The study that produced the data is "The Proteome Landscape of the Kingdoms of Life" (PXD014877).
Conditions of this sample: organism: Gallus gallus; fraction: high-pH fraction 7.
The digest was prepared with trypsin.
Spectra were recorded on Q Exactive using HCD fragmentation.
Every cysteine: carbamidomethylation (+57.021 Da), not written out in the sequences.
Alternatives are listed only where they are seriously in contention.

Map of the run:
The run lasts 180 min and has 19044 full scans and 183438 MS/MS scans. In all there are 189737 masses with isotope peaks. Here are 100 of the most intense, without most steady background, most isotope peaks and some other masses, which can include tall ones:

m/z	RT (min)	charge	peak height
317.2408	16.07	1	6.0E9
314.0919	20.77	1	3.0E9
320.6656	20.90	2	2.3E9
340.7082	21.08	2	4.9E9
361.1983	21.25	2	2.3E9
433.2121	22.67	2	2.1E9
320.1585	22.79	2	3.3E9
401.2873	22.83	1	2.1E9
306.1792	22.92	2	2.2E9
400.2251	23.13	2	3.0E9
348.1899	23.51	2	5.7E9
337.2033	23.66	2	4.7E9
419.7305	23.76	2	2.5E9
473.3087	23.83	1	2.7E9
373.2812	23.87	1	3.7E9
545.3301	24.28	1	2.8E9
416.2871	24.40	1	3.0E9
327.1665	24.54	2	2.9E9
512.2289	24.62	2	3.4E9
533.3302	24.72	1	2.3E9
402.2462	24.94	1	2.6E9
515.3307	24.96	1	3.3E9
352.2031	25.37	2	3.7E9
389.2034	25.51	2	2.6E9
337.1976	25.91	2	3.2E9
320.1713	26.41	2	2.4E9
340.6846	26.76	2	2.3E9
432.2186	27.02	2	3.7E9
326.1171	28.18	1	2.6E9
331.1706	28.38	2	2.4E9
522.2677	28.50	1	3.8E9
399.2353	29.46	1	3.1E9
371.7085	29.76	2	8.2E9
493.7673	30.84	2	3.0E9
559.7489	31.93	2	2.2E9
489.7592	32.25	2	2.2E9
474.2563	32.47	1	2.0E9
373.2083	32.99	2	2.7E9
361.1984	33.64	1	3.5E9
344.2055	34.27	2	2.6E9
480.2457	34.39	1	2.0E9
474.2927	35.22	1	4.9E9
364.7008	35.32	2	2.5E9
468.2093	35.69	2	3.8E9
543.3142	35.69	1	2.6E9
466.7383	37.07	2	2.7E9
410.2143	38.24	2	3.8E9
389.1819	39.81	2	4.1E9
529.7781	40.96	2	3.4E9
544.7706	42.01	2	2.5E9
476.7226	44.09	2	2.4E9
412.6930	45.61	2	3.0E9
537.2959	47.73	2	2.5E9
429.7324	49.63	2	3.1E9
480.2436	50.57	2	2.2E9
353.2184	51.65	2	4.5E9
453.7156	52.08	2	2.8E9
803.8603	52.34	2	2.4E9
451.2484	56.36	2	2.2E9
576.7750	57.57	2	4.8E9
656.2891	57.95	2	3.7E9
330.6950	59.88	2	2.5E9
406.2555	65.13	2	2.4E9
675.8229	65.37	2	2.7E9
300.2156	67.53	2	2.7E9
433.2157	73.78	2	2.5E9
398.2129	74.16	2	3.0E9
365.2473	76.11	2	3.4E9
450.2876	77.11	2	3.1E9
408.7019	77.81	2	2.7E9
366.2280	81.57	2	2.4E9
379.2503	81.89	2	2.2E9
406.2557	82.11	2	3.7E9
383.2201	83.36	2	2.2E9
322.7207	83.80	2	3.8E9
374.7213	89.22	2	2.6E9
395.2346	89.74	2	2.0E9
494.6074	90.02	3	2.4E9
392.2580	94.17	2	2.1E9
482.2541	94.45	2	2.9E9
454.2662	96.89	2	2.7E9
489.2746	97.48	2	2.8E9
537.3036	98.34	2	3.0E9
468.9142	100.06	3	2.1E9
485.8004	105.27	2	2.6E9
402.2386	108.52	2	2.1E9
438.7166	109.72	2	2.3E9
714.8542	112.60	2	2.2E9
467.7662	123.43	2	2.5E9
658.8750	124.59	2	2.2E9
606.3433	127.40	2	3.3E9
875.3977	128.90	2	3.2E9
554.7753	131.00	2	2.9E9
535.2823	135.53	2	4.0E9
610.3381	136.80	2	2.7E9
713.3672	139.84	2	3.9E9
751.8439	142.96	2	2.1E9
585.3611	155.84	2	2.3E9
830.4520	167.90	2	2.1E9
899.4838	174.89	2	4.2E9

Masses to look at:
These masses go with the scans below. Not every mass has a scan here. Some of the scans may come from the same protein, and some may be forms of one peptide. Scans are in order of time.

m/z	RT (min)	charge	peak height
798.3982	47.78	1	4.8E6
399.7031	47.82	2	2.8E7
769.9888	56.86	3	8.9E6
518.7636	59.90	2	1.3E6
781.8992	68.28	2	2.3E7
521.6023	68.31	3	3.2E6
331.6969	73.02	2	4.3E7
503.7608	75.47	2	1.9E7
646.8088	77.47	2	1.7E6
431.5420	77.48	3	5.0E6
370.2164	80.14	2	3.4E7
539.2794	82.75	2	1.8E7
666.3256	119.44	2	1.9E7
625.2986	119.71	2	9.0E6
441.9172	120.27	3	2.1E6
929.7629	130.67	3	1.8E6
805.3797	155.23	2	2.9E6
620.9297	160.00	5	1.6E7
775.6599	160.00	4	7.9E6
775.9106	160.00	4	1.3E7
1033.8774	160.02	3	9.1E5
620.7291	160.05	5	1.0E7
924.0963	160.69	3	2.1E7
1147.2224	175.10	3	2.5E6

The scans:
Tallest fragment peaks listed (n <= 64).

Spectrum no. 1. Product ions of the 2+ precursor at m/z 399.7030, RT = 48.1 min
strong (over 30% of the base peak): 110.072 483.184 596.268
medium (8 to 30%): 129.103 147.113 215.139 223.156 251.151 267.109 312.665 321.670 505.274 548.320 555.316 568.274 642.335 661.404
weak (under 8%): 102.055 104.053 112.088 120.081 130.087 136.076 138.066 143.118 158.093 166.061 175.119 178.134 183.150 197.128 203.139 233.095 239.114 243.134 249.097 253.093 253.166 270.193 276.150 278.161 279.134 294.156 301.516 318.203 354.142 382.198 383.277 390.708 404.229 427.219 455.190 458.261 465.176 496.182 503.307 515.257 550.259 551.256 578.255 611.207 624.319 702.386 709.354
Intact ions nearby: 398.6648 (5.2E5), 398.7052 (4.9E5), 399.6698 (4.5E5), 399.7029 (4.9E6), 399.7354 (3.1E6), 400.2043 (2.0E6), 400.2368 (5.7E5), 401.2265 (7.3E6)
Peak annotations:
203.139  y2 +IA
267.109  b2 +HE
354.142  b3 +S
483.184  b4 +E
596.268  b5 +I
709.354  b6 +I
249.097  b2-H2O
465.176  b4-H2O
578.255  b5-H2O
239.114  a2
455.190  a4
568.274  a5
102.055  immonium E
110.072  immonium H
Proposed sequence: HESEIIA
Estimated probability: 95%
Not ruled out: none in contention
From: NAD-dependent protein deacylase sirtuin-5, mitochondrial (SIRT5, E1BRE2)

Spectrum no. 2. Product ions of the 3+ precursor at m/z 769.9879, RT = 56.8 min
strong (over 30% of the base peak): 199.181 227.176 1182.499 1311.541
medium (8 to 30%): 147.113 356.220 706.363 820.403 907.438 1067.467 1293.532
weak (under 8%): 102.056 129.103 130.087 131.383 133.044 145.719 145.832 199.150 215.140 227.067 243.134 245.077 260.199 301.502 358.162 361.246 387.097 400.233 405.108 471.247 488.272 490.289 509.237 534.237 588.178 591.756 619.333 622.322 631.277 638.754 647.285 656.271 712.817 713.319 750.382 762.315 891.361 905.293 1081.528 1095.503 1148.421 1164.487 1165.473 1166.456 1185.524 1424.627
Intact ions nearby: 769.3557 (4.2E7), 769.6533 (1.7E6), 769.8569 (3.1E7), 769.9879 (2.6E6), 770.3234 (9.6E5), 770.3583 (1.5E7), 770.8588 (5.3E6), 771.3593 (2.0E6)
Peak annotations:
400.233  y3 +PQR
647.285  y5 +SC
762.315  y6 +D
891.361  y7 +E
509.237  b4
622.322  b5 +L
750.382  b6 +Q
1095.503  b9 +TDE
591.756  b10^2+ +S
102.056  immonium E
133.044  immonium C(cam)
Proposed sequence: HEEILQTDESSM(+15.99)EDSCPQR isolated at M+1
Estimated probability: 90%
Not ruled out: none in contention
From: RAN binding protein 10 (RANBP10, F1NUL5)

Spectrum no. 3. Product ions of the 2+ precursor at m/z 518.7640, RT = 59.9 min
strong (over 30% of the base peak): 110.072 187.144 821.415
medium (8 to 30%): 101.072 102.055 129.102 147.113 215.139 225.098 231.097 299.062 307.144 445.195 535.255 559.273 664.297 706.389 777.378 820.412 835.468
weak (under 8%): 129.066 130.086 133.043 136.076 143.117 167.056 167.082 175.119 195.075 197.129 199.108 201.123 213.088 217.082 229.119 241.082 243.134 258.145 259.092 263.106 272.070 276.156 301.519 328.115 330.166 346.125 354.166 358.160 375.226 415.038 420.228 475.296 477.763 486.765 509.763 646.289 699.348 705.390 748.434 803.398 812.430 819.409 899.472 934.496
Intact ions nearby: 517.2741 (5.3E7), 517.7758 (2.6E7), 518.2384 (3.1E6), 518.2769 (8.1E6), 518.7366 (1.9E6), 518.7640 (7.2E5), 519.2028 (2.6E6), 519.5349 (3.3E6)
Peak annotations:
175.119  y1 +R
812.430  y6
899.472  y7 +S
225.098  b2 +HS
699.348  b6
748.434  y6-CH4SO
835.468  y7-CH4SO
486.765  precursor-CH4SO^2+
509.763  precursor-H2O^2+
110.072  immonium H
136.076  immonium Y
Proposed sequence: HSLLTM(+15.99)YR
Estimated probability: 90%
Not ruled out: none in contention
From: Cleavage stimulation factor subunit 1 (CSTF1, E1C3Q4)

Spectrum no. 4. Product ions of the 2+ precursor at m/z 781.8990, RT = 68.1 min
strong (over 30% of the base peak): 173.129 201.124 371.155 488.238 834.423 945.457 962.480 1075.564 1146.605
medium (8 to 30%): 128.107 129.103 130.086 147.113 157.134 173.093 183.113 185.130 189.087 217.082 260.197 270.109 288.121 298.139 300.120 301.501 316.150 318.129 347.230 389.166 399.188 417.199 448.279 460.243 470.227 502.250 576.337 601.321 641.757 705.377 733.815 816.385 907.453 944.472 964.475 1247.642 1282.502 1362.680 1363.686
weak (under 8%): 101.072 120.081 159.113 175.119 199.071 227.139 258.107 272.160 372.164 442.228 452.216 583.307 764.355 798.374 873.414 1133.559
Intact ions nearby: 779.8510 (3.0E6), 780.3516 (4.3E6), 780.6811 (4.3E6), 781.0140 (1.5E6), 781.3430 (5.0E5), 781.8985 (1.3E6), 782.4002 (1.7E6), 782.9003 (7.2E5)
Peak annotations:
147.113  y1 +K
260.197  y2 +I
347.230  y3 +S
448.279  y4 +T
576.337  y5 +Q
705.377  y6 +E
834.423  y7 +E
962.480  y8 +Q
1075.564  y9 +I
1146.605  y10 +A
1247.642  y11 +T
1362.680  y12 +D
201.124  b2 +VT
316.150  b3 +D
417.199  b4 +T
488.238  b5 +A
601.321  b6 +I
129.103  y1-H2O
130.086  y1-NH3
944.472  y8-H2O
945.457  y8-NH3
183.113  b2-H2O
298.139  b3-H2O
399.188  b4-H2O
470.227  b5-H2O
583.307  b6-H2O
173.129  a2
460.243  a5
157.134  internal-AI-CO
173.093  internal-TA
185.130  internal-AI
189.087  internal-TS
199.071  internal-TD-H2O
217.082  internal-TD
258.107  internal-QE
270.109  internal-DTA-H2O
288.121  internal-DTA
300.120  internal-TDT-H2O
318.129  internal-TDT
389.166  internal-TDTA
442.228  internal-AIQE
101.072  immonium Q
1363.686  y12 M+1
Proposed sequence: VTDTAIQEEQTSIK
Estimated probability: 99%
Not ruled out: none in contention
From: RAN binding protein 10 (RANBP10, F1NUL5)

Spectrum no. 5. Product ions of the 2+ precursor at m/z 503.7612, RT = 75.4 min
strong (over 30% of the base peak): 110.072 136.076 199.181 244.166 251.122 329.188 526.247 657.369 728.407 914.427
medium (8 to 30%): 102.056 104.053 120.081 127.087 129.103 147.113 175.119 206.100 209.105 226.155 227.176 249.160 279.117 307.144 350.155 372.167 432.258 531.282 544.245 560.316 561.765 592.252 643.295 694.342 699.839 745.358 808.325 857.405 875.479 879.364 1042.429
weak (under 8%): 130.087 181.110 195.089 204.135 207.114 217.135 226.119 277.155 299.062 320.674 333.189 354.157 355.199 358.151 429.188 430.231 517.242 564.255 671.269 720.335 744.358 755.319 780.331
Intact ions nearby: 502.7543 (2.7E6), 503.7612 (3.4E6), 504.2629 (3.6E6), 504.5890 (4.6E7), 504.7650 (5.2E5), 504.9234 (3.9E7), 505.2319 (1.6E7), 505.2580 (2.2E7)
Peak annotations:
175.119  y1 +R
333.189  y3 +SA
432.258  y4 +V
560.316  y5 +Q
657.369  y6 +P
329.188  y6^2+
728.407  y7 +A
875.479  y8 +F
279.117  b2 +MF
350.155  b3 +A
320.674  y6-NH3^2+
251.122  a2
104.053  immonium M
120.081  immonium F
Proposed sequence: MFAPQVSAR
Estimated probability: 99%
Not ruled out: none in contention
From: NAD-dependent protein deacylase sirtuin-5, mitochondrial (SIRT5, E1BRE2)

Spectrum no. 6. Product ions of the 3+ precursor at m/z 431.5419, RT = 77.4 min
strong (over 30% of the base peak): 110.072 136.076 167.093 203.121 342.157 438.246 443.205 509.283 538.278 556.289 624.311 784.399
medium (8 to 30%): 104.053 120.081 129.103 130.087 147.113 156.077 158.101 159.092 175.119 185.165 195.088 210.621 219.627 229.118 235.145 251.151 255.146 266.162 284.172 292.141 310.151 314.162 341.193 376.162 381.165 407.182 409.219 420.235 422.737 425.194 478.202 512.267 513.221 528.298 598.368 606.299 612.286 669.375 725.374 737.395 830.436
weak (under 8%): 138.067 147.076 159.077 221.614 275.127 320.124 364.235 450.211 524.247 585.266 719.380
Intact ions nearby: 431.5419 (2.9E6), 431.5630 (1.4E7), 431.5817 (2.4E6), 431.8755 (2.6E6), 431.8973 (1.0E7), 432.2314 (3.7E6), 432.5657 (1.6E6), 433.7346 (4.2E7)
Peak annotations:
376.162  y3 +HGY
513.221  y4 +H
612.286  y5 +V
725.374  y6 +L
203.121  a2
104.053  immonium M
110.072  immonium H
136.076  immonium Y
Proposed sequence: MVSSYLVHHGY
Estimated probability: 75%
Not ruled out: none in contention
From: RAN binding protein 10 (RANBP10, F1NUL5) (or a close relative), if the peptide is right

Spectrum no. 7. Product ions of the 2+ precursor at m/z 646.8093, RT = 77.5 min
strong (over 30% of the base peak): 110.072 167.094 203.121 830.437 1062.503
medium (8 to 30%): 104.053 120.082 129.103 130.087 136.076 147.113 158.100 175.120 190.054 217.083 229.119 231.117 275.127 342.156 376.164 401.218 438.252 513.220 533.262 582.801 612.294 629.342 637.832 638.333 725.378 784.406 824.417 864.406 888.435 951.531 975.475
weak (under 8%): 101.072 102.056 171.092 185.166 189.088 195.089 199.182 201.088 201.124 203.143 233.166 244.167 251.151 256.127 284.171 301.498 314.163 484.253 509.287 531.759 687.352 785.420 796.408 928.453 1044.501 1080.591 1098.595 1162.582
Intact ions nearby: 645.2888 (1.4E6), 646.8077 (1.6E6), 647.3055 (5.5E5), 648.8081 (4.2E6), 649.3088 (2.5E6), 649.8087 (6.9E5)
Peak annotations:
376.164  y3 +HGY
513.220  y4 +H
612.294  y5 +V
725.378  y6 +L
888.435  y7 +Y
975.475  y8 +S
1062.503  y9 +S
531.759  y9^2+
231.117  b2 +MV
1044.501  y9-H2O
203.121  a2
167.094  internal-HG-CO
195.089  internal-HG
275.127  internal-HH
104.053  immonium M
110.072  immonium H
136.076  immonium Y
Proposed sequence: MVSSYLVHHGY
Estimated probability: 99%
Not ruled out: none in contention
From: RAN binding protein 10 (RANBP10, F1NUL5) (or a close relative)

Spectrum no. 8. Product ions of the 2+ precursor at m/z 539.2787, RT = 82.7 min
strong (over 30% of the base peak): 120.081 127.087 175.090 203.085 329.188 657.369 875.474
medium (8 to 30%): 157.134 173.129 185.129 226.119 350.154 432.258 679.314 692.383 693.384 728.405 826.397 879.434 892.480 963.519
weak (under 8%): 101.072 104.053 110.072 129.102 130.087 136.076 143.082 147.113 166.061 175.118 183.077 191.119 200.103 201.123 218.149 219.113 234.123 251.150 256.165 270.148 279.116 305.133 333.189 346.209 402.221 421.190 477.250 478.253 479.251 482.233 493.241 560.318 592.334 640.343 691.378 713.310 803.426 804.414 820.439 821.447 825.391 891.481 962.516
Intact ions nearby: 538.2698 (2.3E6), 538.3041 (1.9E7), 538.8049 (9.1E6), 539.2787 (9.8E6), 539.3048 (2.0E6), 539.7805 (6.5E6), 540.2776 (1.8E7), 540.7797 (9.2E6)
Against scan 5, this peptide measures about 71.03 Da heavier. Shared peaks include that scan's y1, y3, y4, y5, y6, y6^2+, y7 and y8. Moved by the same mass: scan 5's b2 to 350.154 (b3 here), b3 to 421.190 (b4 here).
Peak annotations:
175.118  y1 +R
333.189  y3 +SA
432.258  y4 +V
560.318  y5 +Q
657.369  y6 +P
329.188  y6^2+
728.405  y7 +A
875.474  y8 +F
203.085  b2 +AM
350.154  b3 +F
421.190  b4 +A
640.343  y6-NH3
175.090  a2
191.119  internal-FA-CO
219.113  internal-FA
226.119  internal-PQ
279.116  internal-MF
101.072  immonium Q
104.053  immonium M
120.081  immonium F
Proposed sequence: AMFAPQVSAR
Estimated probability: 99%
Not ruled out: none in contention
From: NAD-dependent protein deacylase sirtuin-5, mitochondrial (SIRT5, E1BRE2)

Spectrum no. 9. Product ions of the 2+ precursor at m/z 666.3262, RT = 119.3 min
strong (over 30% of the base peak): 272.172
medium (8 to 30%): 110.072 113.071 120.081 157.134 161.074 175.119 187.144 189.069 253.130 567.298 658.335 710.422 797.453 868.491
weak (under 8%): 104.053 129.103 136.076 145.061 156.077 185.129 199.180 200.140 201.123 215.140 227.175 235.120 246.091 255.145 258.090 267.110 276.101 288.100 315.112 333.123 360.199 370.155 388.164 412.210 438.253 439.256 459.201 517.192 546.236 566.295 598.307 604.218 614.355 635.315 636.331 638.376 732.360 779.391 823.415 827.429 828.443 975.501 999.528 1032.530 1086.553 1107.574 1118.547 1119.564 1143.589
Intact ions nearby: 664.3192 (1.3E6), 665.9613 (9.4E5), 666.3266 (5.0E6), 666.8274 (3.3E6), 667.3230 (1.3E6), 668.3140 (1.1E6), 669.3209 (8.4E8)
Peak annotations:
175.119  y1 +R
272.172  y2 +P
710.422  y6
797.453  y7 +S
868.491  y8 +A
999.528  y9 +M
1143.589  y11 +GS
189.069  b2 +GM
246.091  b3 +G
333.123  b4 +S
255.145  y2-NH3
315.112  b4-H2O
517.192  b6-H2O
604.218  b7-H2O
161.074  a2
145.061  internal-GS
199.180  internal-LL-CO
227.175  internal-LL
258.090  internal-MGS-H2O
276.101  internal-MGS
439.256  internal-PLLD
104.053  immonium M
Proposed sequence: GMGSMASPLLDPR
Estimated probability: 99%
Not ruled out: none in contention
From: Cleavage stimulation factor subunit 1 (CSTF1, E1C3Q4)

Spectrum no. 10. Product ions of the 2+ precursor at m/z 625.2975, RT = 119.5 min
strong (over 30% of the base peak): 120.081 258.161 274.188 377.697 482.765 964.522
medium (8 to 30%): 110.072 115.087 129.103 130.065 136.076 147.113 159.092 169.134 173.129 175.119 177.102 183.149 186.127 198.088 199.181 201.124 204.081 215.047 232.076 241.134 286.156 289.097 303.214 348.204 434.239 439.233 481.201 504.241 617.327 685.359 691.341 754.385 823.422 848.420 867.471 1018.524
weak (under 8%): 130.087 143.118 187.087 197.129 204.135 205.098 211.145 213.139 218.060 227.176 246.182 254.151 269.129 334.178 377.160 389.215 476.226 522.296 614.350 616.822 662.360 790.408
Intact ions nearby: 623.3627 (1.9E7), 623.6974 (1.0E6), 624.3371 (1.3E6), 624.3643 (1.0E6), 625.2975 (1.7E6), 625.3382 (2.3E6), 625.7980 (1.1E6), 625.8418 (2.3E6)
Peak annotations:
147.113  y1 +K
246.182  y2 +V
522.296  y4 +FE
685.359  y5 +Y
848.420  y6 +Y
1018.524  y8 +GI
232.076  b2 +AC
289.097  b3 +G
129.103  y1-H2O
130.087  y1-NH3
334.178  y5-H2O^2+
204.081  a2
120.081  immonium F
136.076  immonium Y
Proposed sequence: ACGIYYFEVK
Estimated probability: 95%
Not ruled out: none in contention
From: RAN binding protein 10 (RANBP10, F1NUL5) (or a close relative)

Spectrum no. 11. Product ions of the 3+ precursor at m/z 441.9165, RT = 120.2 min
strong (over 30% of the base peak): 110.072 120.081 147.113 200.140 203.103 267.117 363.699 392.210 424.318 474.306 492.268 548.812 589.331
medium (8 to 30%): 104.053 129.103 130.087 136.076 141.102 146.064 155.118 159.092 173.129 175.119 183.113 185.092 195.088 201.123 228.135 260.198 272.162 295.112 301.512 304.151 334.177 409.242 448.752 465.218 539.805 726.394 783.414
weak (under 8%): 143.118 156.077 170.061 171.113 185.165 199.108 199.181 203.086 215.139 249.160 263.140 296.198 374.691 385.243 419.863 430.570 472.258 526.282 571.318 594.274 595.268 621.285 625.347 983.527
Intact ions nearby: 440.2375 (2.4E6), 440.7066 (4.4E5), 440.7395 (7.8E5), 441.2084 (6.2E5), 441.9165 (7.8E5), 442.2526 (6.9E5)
Peak annotations:
175.119  y1 +R
474.306  y4 +SIV
589.331  y5 +N(+0.98)
726.394  y6 +H
363.699  y6^2+
783.414  y7 +G
392.210  y7^2+
448.752  y8^2+ +L
983.527  y9 +S
492.268  y9^2+
548.812  y10^2+ +L
228.135  b2 +NL
571.318  y5-H2O
539.805  y10-H2O^2+
200.140  a2
143.118  internal-LG-CO
171.113  internal-LG
173.129  internal-LS-CO
183.113  internal-LS-H2O
195.088  internal-GH
201.123  internal-LS
110.072  immonium H
Proposed sequence: NLLSLGHN(+0.98)SIVR
Estimated probability: 99%
Not ruled out: none in contention
From: Cleavage stimulation factor subunit 1 (CSTF1, E1C3Q4)

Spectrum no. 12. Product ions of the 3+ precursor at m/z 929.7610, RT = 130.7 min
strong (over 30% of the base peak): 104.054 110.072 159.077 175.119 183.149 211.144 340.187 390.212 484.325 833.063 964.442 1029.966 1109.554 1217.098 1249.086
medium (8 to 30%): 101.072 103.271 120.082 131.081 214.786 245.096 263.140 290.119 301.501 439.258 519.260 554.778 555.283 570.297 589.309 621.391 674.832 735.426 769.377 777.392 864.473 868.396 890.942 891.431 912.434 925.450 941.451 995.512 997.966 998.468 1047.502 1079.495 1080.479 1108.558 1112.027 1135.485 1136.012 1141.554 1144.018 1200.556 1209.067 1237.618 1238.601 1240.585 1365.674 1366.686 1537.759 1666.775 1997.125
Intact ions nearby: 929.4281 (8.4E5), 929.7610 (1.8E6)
Peak annotations:
175.119  y1 +R
484.325  y4 +PVI
621.391  y5 +H
735.426  y6 +N
864.473  y7 +E
995.512  y8 +M
1109.554  y9 +N
555.283  y9^2+
1237.618  y10 +Q
1365.674  y11 +Q
1537.759  y13 +TA
769.377  y13^2+
964.442  y16^2+ +M(+15.99)NE
1029.966  y17^2+ +M
1079.495  y18^2+ +V
1144.018  y19^2+ +E
1200.556  y20^2+ +I
1249.086  y21^2+ +P
833.063  y21^3+
159.077  b2 +SA
290.119  b3 +M
674.832  y11-NH3^2+
997.966  y17-CH4SO^2+
1047.502  y18-CH4SO^2+
1112.027  y19-CH4SO^2+
1240.585  y21-NH3^2+
131.081  a2
183.149  internal-PI-CO
211.144  internal-PI
340.187  internal-PIE
439.258  internal-PIEV
570.297  internal-PIEVM
101.072  immonium Q
104.054  immonium M
110.072  immonium H
998.468  y17-CH4SO^2+ M+1
1366.686  y11 M+1
Proposed sequence: SAMPIEVMM(+15.99)NETAQQNMENHPVIR isolated at M+1
Estimated probability: 95%
Not ruled out: none in contention
From: Cleavage stimulation factor subunit 1 (CSTF1, E1C3Q4)

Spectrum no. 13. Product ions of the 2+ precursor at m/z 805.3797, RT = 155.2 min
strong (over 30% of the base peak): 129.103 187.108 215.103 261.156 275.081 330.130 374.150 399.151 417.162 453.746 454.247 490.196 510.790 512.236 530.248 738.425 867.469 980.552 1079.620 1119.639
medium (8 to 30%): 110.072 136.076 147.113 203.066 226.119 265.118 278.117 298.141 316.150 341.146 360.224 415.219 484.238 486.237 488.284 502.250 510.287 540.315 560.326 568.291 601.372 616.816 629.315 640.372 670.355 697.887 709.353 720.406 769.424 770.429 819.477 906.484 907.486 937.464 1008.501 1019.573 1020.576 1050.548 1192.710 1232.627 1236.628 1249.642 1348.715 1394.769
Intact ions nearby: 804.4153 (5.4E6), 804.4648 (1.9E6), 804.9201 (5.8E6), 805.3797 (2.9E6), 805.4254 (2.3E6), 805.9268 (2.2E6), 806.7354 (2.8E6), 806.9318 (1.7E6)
Peak annotations:
147.113  y1 +K
261.156  y2 +N
709.353  y6
937.464  y8 +LD
1050.548  y9 +I
1236.628  y10 +W
275.081  b2 +CN
374.150  b3 +V
129.103  y1-H2O
136.076  immonium Y
Proposed sequence: CNVWILDGDLYNK
Estimated probability: 90%
Not ruled out: none in contention
From: Dynein light intermediate chain (RCJMB04_1g23, Q5ZMQ4)

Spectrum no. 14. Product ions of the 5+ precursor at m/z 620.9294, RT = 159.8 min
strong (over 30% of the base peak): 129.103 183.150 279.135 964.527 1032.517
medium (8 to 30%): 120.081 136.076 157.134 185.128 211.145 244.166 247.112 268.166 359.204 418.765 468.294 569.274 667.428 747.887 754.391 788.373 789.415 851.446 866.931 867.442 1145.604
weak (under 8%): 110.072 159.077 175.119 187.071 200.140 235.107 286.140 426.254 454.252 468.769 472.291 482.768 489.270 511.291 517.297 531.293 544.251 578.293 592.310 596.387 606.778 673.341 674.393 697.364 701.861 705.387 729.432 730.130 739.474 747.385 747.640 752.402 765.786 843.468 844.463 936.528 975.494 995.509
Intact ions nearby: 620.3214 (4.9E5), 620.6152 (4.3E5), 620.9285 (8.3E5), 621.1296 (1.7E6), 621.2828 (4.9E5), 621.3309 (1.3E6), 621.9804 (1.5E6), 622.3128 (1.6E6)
Peak annotations:
175.119  y1 +R
468.294  y4 +PPV
596.387  y5 +K
667.428  y6 +A
866.931  y15^2+
578.293  y15^3+
185.128  b2 +IA
157.134  a2
110.072  immonium H
120.081  immonium F
136.076  immonium Y
Proposed sequence: IAILHENFTTVKPDDAYEDFIAKPPVR isolated at M+1
Estimated probability: 60%
Not ruled out: none in contention
From: Dynein light intermediate chain (RCJMB04_1g23, Q5ZMQ4), if the peptide is right

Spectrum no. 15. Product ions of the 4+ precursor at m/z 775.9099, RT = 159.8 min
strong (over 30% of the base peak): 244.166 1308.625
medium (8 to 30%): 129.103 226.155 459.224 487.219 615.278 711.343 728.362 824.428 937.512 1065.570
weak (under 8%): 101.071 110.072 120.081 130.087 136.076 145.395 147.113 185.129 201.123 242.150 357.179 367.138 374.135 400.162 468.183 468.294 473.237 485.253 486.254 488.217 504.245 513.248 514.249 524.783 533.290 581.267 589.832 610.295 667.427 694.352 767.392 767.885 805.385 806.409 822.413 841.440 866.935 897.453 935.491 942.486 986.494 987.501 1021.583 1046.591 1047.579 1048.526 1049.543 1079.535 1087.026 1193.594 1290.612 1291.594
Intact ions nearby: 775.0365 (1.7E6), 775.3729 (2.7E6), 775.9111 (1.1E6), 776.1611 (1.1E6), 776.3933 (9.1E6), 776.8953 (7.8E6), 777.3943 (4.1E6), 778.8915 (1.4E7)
Peak annotations:
468.294  y4
667.427  y6 +AK
866.935  y15^2+
185.129  b2 +IA
1087.026  b19^2+
110.072  immonium H
120.081  immonium F
136.076  immonium Y
Proposed sequence: IAILHENFTTVKPDDAYEDFIAKPPVR isolated at M+1
Estimated probability: 50%
Not ruled out: none in contention
From: Dynein light intermediate chain (RCJMB04_1g23, Q5ZMQ4), if the peptide is right

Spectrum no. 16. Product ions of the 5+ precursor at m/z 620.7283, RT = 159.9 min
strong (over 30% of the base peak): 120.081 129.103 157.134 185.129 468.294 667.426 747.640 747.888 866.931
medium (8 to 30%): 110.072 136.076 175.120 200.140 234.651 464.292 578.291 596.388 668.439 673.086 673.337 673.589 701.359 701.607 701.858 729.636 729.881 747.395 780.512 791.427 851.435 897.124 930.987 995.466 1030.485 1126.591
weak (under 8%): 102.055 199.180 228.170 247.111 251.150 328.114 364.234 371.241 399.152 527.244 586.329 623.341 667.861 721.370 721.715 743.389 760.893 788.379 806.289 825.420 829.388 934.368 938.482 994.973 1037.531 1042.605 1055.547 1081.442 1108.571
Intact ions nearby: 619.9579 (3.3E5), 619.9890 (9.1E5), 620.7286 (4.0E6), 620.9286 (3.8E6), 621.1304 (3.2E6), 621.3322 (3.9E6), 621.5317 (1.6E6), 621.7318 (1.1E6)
Peak annotations:
175.120  y1 +R
371.241  y3 +PV
468.294  y4 +P
234.651  y4^2+
596.388  y5 +K
667.426  y6 +A
780.512  y7 +I
464.292  y8^2+ +F
1042.605  y9 +D
586.329  y10^2+ +E
667.861  y11^2+ +Y
760.893  y13^2+ +DA
866.931  y15^2+ +PD
578.291  y15^3+
930.987  y16^2+ +K
721.370  y19^3+ +TTV
851.435  y22^3+ +ENF
897.124  y23^3+ +H
185.129  b2 +IA
157.134  a2
200.140  internal-AK
228.170  internal-VK
251.150  internal-LH
328.114  internal-PDD
364.234  internal-ILH
399.152  internal-PDDA
102.055  immonium E
110.072  immonium H
120.081  immonium F
136.076  immonium Y
Proposed sequence: IAILHENFTTVKPDDAYEDFIAKPPVR
Estimated probability: 99%
Not ruled out: none in contention
From: Dynein light intermediate chain (RCJMB04_1g23, Q5ZMQ4)

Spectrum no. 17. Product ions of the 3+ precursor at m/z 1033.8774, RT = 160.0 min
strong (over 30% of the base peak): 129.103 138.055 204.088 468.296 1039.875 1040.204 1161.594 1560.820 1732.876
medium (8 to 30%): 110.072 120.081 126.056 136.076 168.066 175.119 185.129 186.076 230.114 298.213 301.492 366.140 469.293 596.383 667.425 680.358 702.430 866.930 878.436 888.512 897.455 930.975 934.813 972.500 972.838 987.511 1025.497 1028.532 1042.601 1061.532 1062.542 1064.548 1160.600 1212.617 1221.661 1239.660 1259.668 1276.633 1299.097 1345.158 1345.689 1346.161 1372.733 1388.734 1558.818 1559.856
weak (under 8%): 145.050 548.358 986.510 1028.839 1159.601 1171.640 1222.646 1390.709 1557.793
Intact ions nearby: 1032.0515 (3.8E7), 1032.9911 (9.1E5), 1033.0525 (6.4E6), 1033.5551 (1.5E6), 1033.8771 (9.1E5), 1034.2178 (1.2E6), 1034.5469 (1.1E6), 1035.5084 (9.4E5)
The same neutral mass as scan 16, at another charge and at about the same time. Recurring here: that scan's b2, y1, y4, y5, y6, y9, y15^2+ and y16^2+.
Peak annotations:
175.119  y1 +R
468.296  y4 +PPV
596.383  y5 +K
667.425  y6 +A
1042.601  y9 +DFI
1171.640  y10 +E
1732.876  y15
866.930  y15^2+
930.975  y16^2+ +K
1276.633  y22^2+
1345.158  y23^2+ +H
934.813  y24^3+ +L
972.500  y25^3+ +I
185.129  b2 +IA
298.213  b3 +I
548.358  b5 +LH
1239.660  b11
1388.734  y12-NH3
1221.661  b11-H2O
1222.646  b11-NH3
110.072  immonium H
120.081  immonium F
136.076  immonium Y
972.838  y25^3+ M+1
Proposed sequence: IAILHENFTTVKPDDAYEDFIAKPPVR
Estimated probability: 90%
Not ruled out: none in contention
From: Dynein light intermediate chain (RCJMB04_1g23, Q5ZMQ4)

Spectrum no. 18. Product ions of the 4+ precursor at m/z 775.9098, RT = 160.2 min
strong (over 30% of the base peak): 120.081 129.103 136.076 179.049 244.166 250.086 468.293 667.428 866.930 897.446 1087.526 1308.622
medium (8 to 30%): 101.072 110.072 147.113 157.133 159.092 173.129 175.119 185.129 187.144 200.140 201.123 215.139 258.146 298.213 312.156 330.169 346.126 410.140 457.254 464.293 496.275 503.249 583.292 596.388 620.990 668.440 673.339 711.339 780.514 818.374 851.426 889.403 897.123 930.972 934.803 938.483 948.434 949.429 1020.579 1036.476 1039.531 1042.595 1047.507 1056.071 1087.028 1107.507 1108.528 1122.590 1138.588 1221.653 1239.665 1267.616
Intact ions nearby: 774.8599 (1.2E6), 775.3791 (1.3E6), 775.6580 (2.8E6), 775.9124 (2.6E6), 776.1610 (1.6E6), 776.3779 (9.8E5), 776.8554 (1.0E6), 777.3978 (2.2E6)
Peak annotations:
175.119  y1 +R
468.293  y4 +PPV
596.388  y5 +K
667.428  y6 +A
780.514  y7 +I
464.293  y8^2+ +F
1042.595  y9 +D
866.930  y15^2+
930.972  y16^2+ +K
620.990  y16^3+
851.426  y22^3+
897.123  y23^3+ +H
934.803  y24^3+ +L
185.129  b2 +IA
298.213  b3 +I
1239.665  b11
1087.028  b19^2+
1122.590  b10-H2O
1221.653  b11-H2O
157.133  a2
173.129  internal-TV-CO
200.140  internal-AK
201.123  internal-TV
110.072  immonium H
120.081  immonium F
136.076  immonium Y
1087.526  b19^2+ M+1
Proposed sequence: IAILHENFTTVKPDDAYEDFIAKPPVR isolated at M+1
Estimated probability: 99%
Not ruled out: none in contention
From: Dynein light intermediate chain (RCJMB04_1g23, Q5ZMQ4)

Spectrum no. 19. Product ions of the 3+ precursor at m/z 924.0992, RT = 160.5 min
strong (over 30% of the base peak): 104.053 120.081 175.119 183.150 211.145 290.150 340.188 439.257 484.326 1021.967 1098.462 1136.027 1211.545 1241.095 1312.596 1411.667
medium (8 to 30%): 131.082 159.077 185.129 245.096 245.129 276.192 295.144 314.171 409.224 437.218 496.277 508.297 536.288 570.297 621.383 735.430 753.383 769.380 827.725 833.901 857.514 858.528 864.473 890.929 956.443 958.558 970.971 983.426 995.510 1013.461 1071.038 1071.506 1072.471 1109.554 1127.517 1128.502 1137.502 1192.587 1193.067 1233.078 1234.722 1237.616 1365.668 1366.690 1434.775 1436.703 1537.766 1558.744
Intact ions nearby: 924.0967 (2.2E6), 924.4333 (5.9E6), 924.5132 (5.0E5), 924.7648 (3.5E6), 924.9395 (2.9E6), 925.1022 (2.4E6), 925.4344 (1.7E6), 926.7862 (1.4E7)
Peak annotations:
175.119  y1 +R
484.326  y4 +PVI
621.383  y5 +H
735.430  y6 +N
864.473  y7 +E
995.510  y8 +M
1109.554  y9 +N
1237.616  y10 +Q
1365.668  y11 +Q
1436.703  y12 +A
1537.766  y13 +T
769.380  y13^2+
833.901  y14^2+ +E
890.929  y15^2+ +N
956.443  y16^2+ +M
1021.967  y17^2+ +M
1071.506  y18^2+ +V
1136.027  y19^2+ +E
1241.095  y21^2+ +PI
827.725  y21^3+
159.077  b2 +SA
1013.461  y17-NH3^2+
1127.517  y19-NH3^2+
131.082  a2
340.188  internal-PIE
439.257  internal-PIEV
570.297  internal-PIEVM
104.053  immonium M
Proposed sequence: SAMPIEVMMNETAQQNMENHPVIR
Estimated probability: 95%
Not ruled out: none in contention
From: Cleavage stimulation factor subunit 1 (CSTF1, E1C3Q4)

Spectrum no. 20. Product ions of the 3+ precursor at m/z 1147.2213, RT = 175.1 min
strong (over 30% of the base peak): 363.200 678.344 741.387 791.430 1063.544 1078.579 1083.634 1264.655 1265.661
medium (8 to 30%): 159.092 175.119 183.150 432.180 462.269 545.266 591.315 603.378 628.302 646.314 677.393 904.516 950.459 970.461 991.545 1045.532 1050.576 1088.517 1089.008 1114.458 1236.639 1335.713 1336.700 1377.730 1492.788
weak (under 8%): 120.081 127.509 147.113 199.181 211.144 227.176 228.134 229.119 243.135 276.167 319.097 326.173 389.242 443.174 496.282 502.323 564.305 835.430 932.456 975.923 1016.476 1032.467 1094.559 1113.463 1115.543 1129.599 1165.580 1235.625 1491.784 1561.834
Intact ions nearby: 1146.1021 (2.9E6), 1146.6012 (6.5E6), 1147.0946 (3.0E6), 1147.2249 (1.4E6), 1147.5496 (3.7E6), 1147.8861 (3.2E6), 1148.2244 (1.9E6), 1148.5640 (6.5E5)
Peak annotations:
175.119  y1 +R
276.167  y2 +T
363.200  y3 +S
462.269  y4 +V
591.315  y5 +E
678.344  y6 +S
791.430  y7 +L
904.516  y8 +I
991.545  y9 +S
1078.579  y10 +S
1264.655  y11 +W
1377.730  y12 +L
1491.784  y13 +N
227.176  b2 +LL
496.282  b5 +GPD
835.430  b10
950.459  b11 +D
1063.544  b12 +L
1088.517  y19-NH3^2+
932.456  b11-H2O
1045.532  b12-H2O
199.181  a2
183.150  internal-LP-CO
211.144  internal-LP
228.134  internal-NL
229.119  internal-DL
326.173  internal-DLP
159.092  immonium W
1265.661  y11 M+1
1492.788  y13 M+1
Proposed sequence: LLGPDGPGGADLPSEEEEGQNLWSSILSEVSTR
Estimated probability: 99%
Not ruled out: none in contention
From: Dynein light intermediate chain (RCJMB04_1g23, Q5ZMQ4)

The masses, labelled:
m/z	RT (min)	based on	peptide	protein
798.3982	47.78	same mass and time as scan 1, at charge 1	HESEIIA	SIRT5
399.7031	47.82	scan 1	HESEIIA	SIRT5
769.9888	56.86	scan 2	HEEILQTDESSM(+15.99)EDSCPQR isolated at M+1	RANBP10
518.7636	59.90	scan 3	HSLLTM(+15.99)YR	CSTF1
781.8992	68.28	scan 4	VTDTAIQEEQTSIK	RANBP10
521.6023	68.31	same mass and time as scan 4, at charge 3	VTDTAIQEEQTSIK	RANBP10
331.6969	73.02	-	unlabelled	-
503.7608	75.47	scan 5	MFAPQVSAR	SIRT5
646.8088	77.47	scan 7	MVSSYLVHHGY	RANBP10 (or a close relative)
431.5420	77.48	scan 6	MVSSYLVHHGY (uncertain)	RANBP10 (or a close relative), if the peptide is right
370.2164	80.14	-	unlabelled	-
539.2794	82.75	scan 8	AMFAPQVSAR	SIRT5
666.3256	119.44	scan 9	GMGSMASPLLDPR	CSTF1
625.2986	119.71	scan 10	ACGIYYFEVK	RANBP10 (or a close relative)
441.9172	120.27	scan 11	NLLSLGHN(+0.98)SIVR	CSTF1
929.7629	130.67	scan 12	SAMPIEVMM(+15.99)NETAQQNMENHPVIR isolated at M+1	CSTF1
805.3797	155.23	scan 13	CNVWILDGDLYNK	Dynein light intermediate chain (Q5ZMQ4)
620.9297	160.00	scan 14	IAILHENFTTVKPDDAYEDFIAKPPVR isolated at M+1 (uncertain)	Dynein light intermediate chain (Q5ZMQ4), if the peptide is right
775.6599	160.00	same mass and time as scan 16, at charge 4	IAILHENFTTVKPDDAYEDFIAKPPVR	Dynein light intermediate chain (Q5ZMQ4)
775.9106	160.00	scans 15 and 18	IAILHENFTTVKPDDAYEDFIAKPPVR isolated at M+1	Dynein light intermediate chain (Q5ZMQ4)
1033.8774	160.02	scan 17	IAILHENFTTVKPDDAYEDFIAKPPVR	Dynein light intermediate chain (Q5ZMQ4)
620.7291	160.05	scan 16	IAILHENFTTVKPDDAYEDFIAKPPVR	Dynein light intermediate chain (Q5ZMQ4)
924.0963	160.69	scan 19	SAMPIEVMMNETAQQNMENHPVIR	CSTF1
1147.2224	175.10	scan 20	LLGPDGPGGADLPSEEEEGQNLWSSILSEVSTR	Dynein light intermediate chain (Q5ZMQ4)

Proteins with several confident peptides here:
- Scans 1, 5 and 8: 3 peptides of NAD-dependent protein deacylase sirtuin-5, mitochondrial (SIRT5, E1BRE2). These scans cover residues 257-266 and 303-309 of its 309 residues.
- Scans 2, 4, 7 and 10: 4 peptides of RAN binding protein 10 (RANBP10, F1NUL5). These scans cover residues 89-98, 250-260, 270-283 and 468-486 of its 608 residues. 2 of the peptides could also come from a close relative. Scan 6 may belong here too.
- Scans 3, 9, 11, 12 and 19: 4 peptides of Cleavage stimulation factor subunit 1 (CSTF1, E1C3Q4). These scans cover residues 18-30, 102-109, 250-273 and 496-507 of its 537 residues.
- Scans 13, 16, 17, 18 and 20: 3 peptides of Dynein light intermediate chain (RCJMB04_1g23, Q5ZMQ4). These scans cover residues 10-42, 100-112 and 315-341 of its 488 residues. Scans 14 and 15 may belong here too.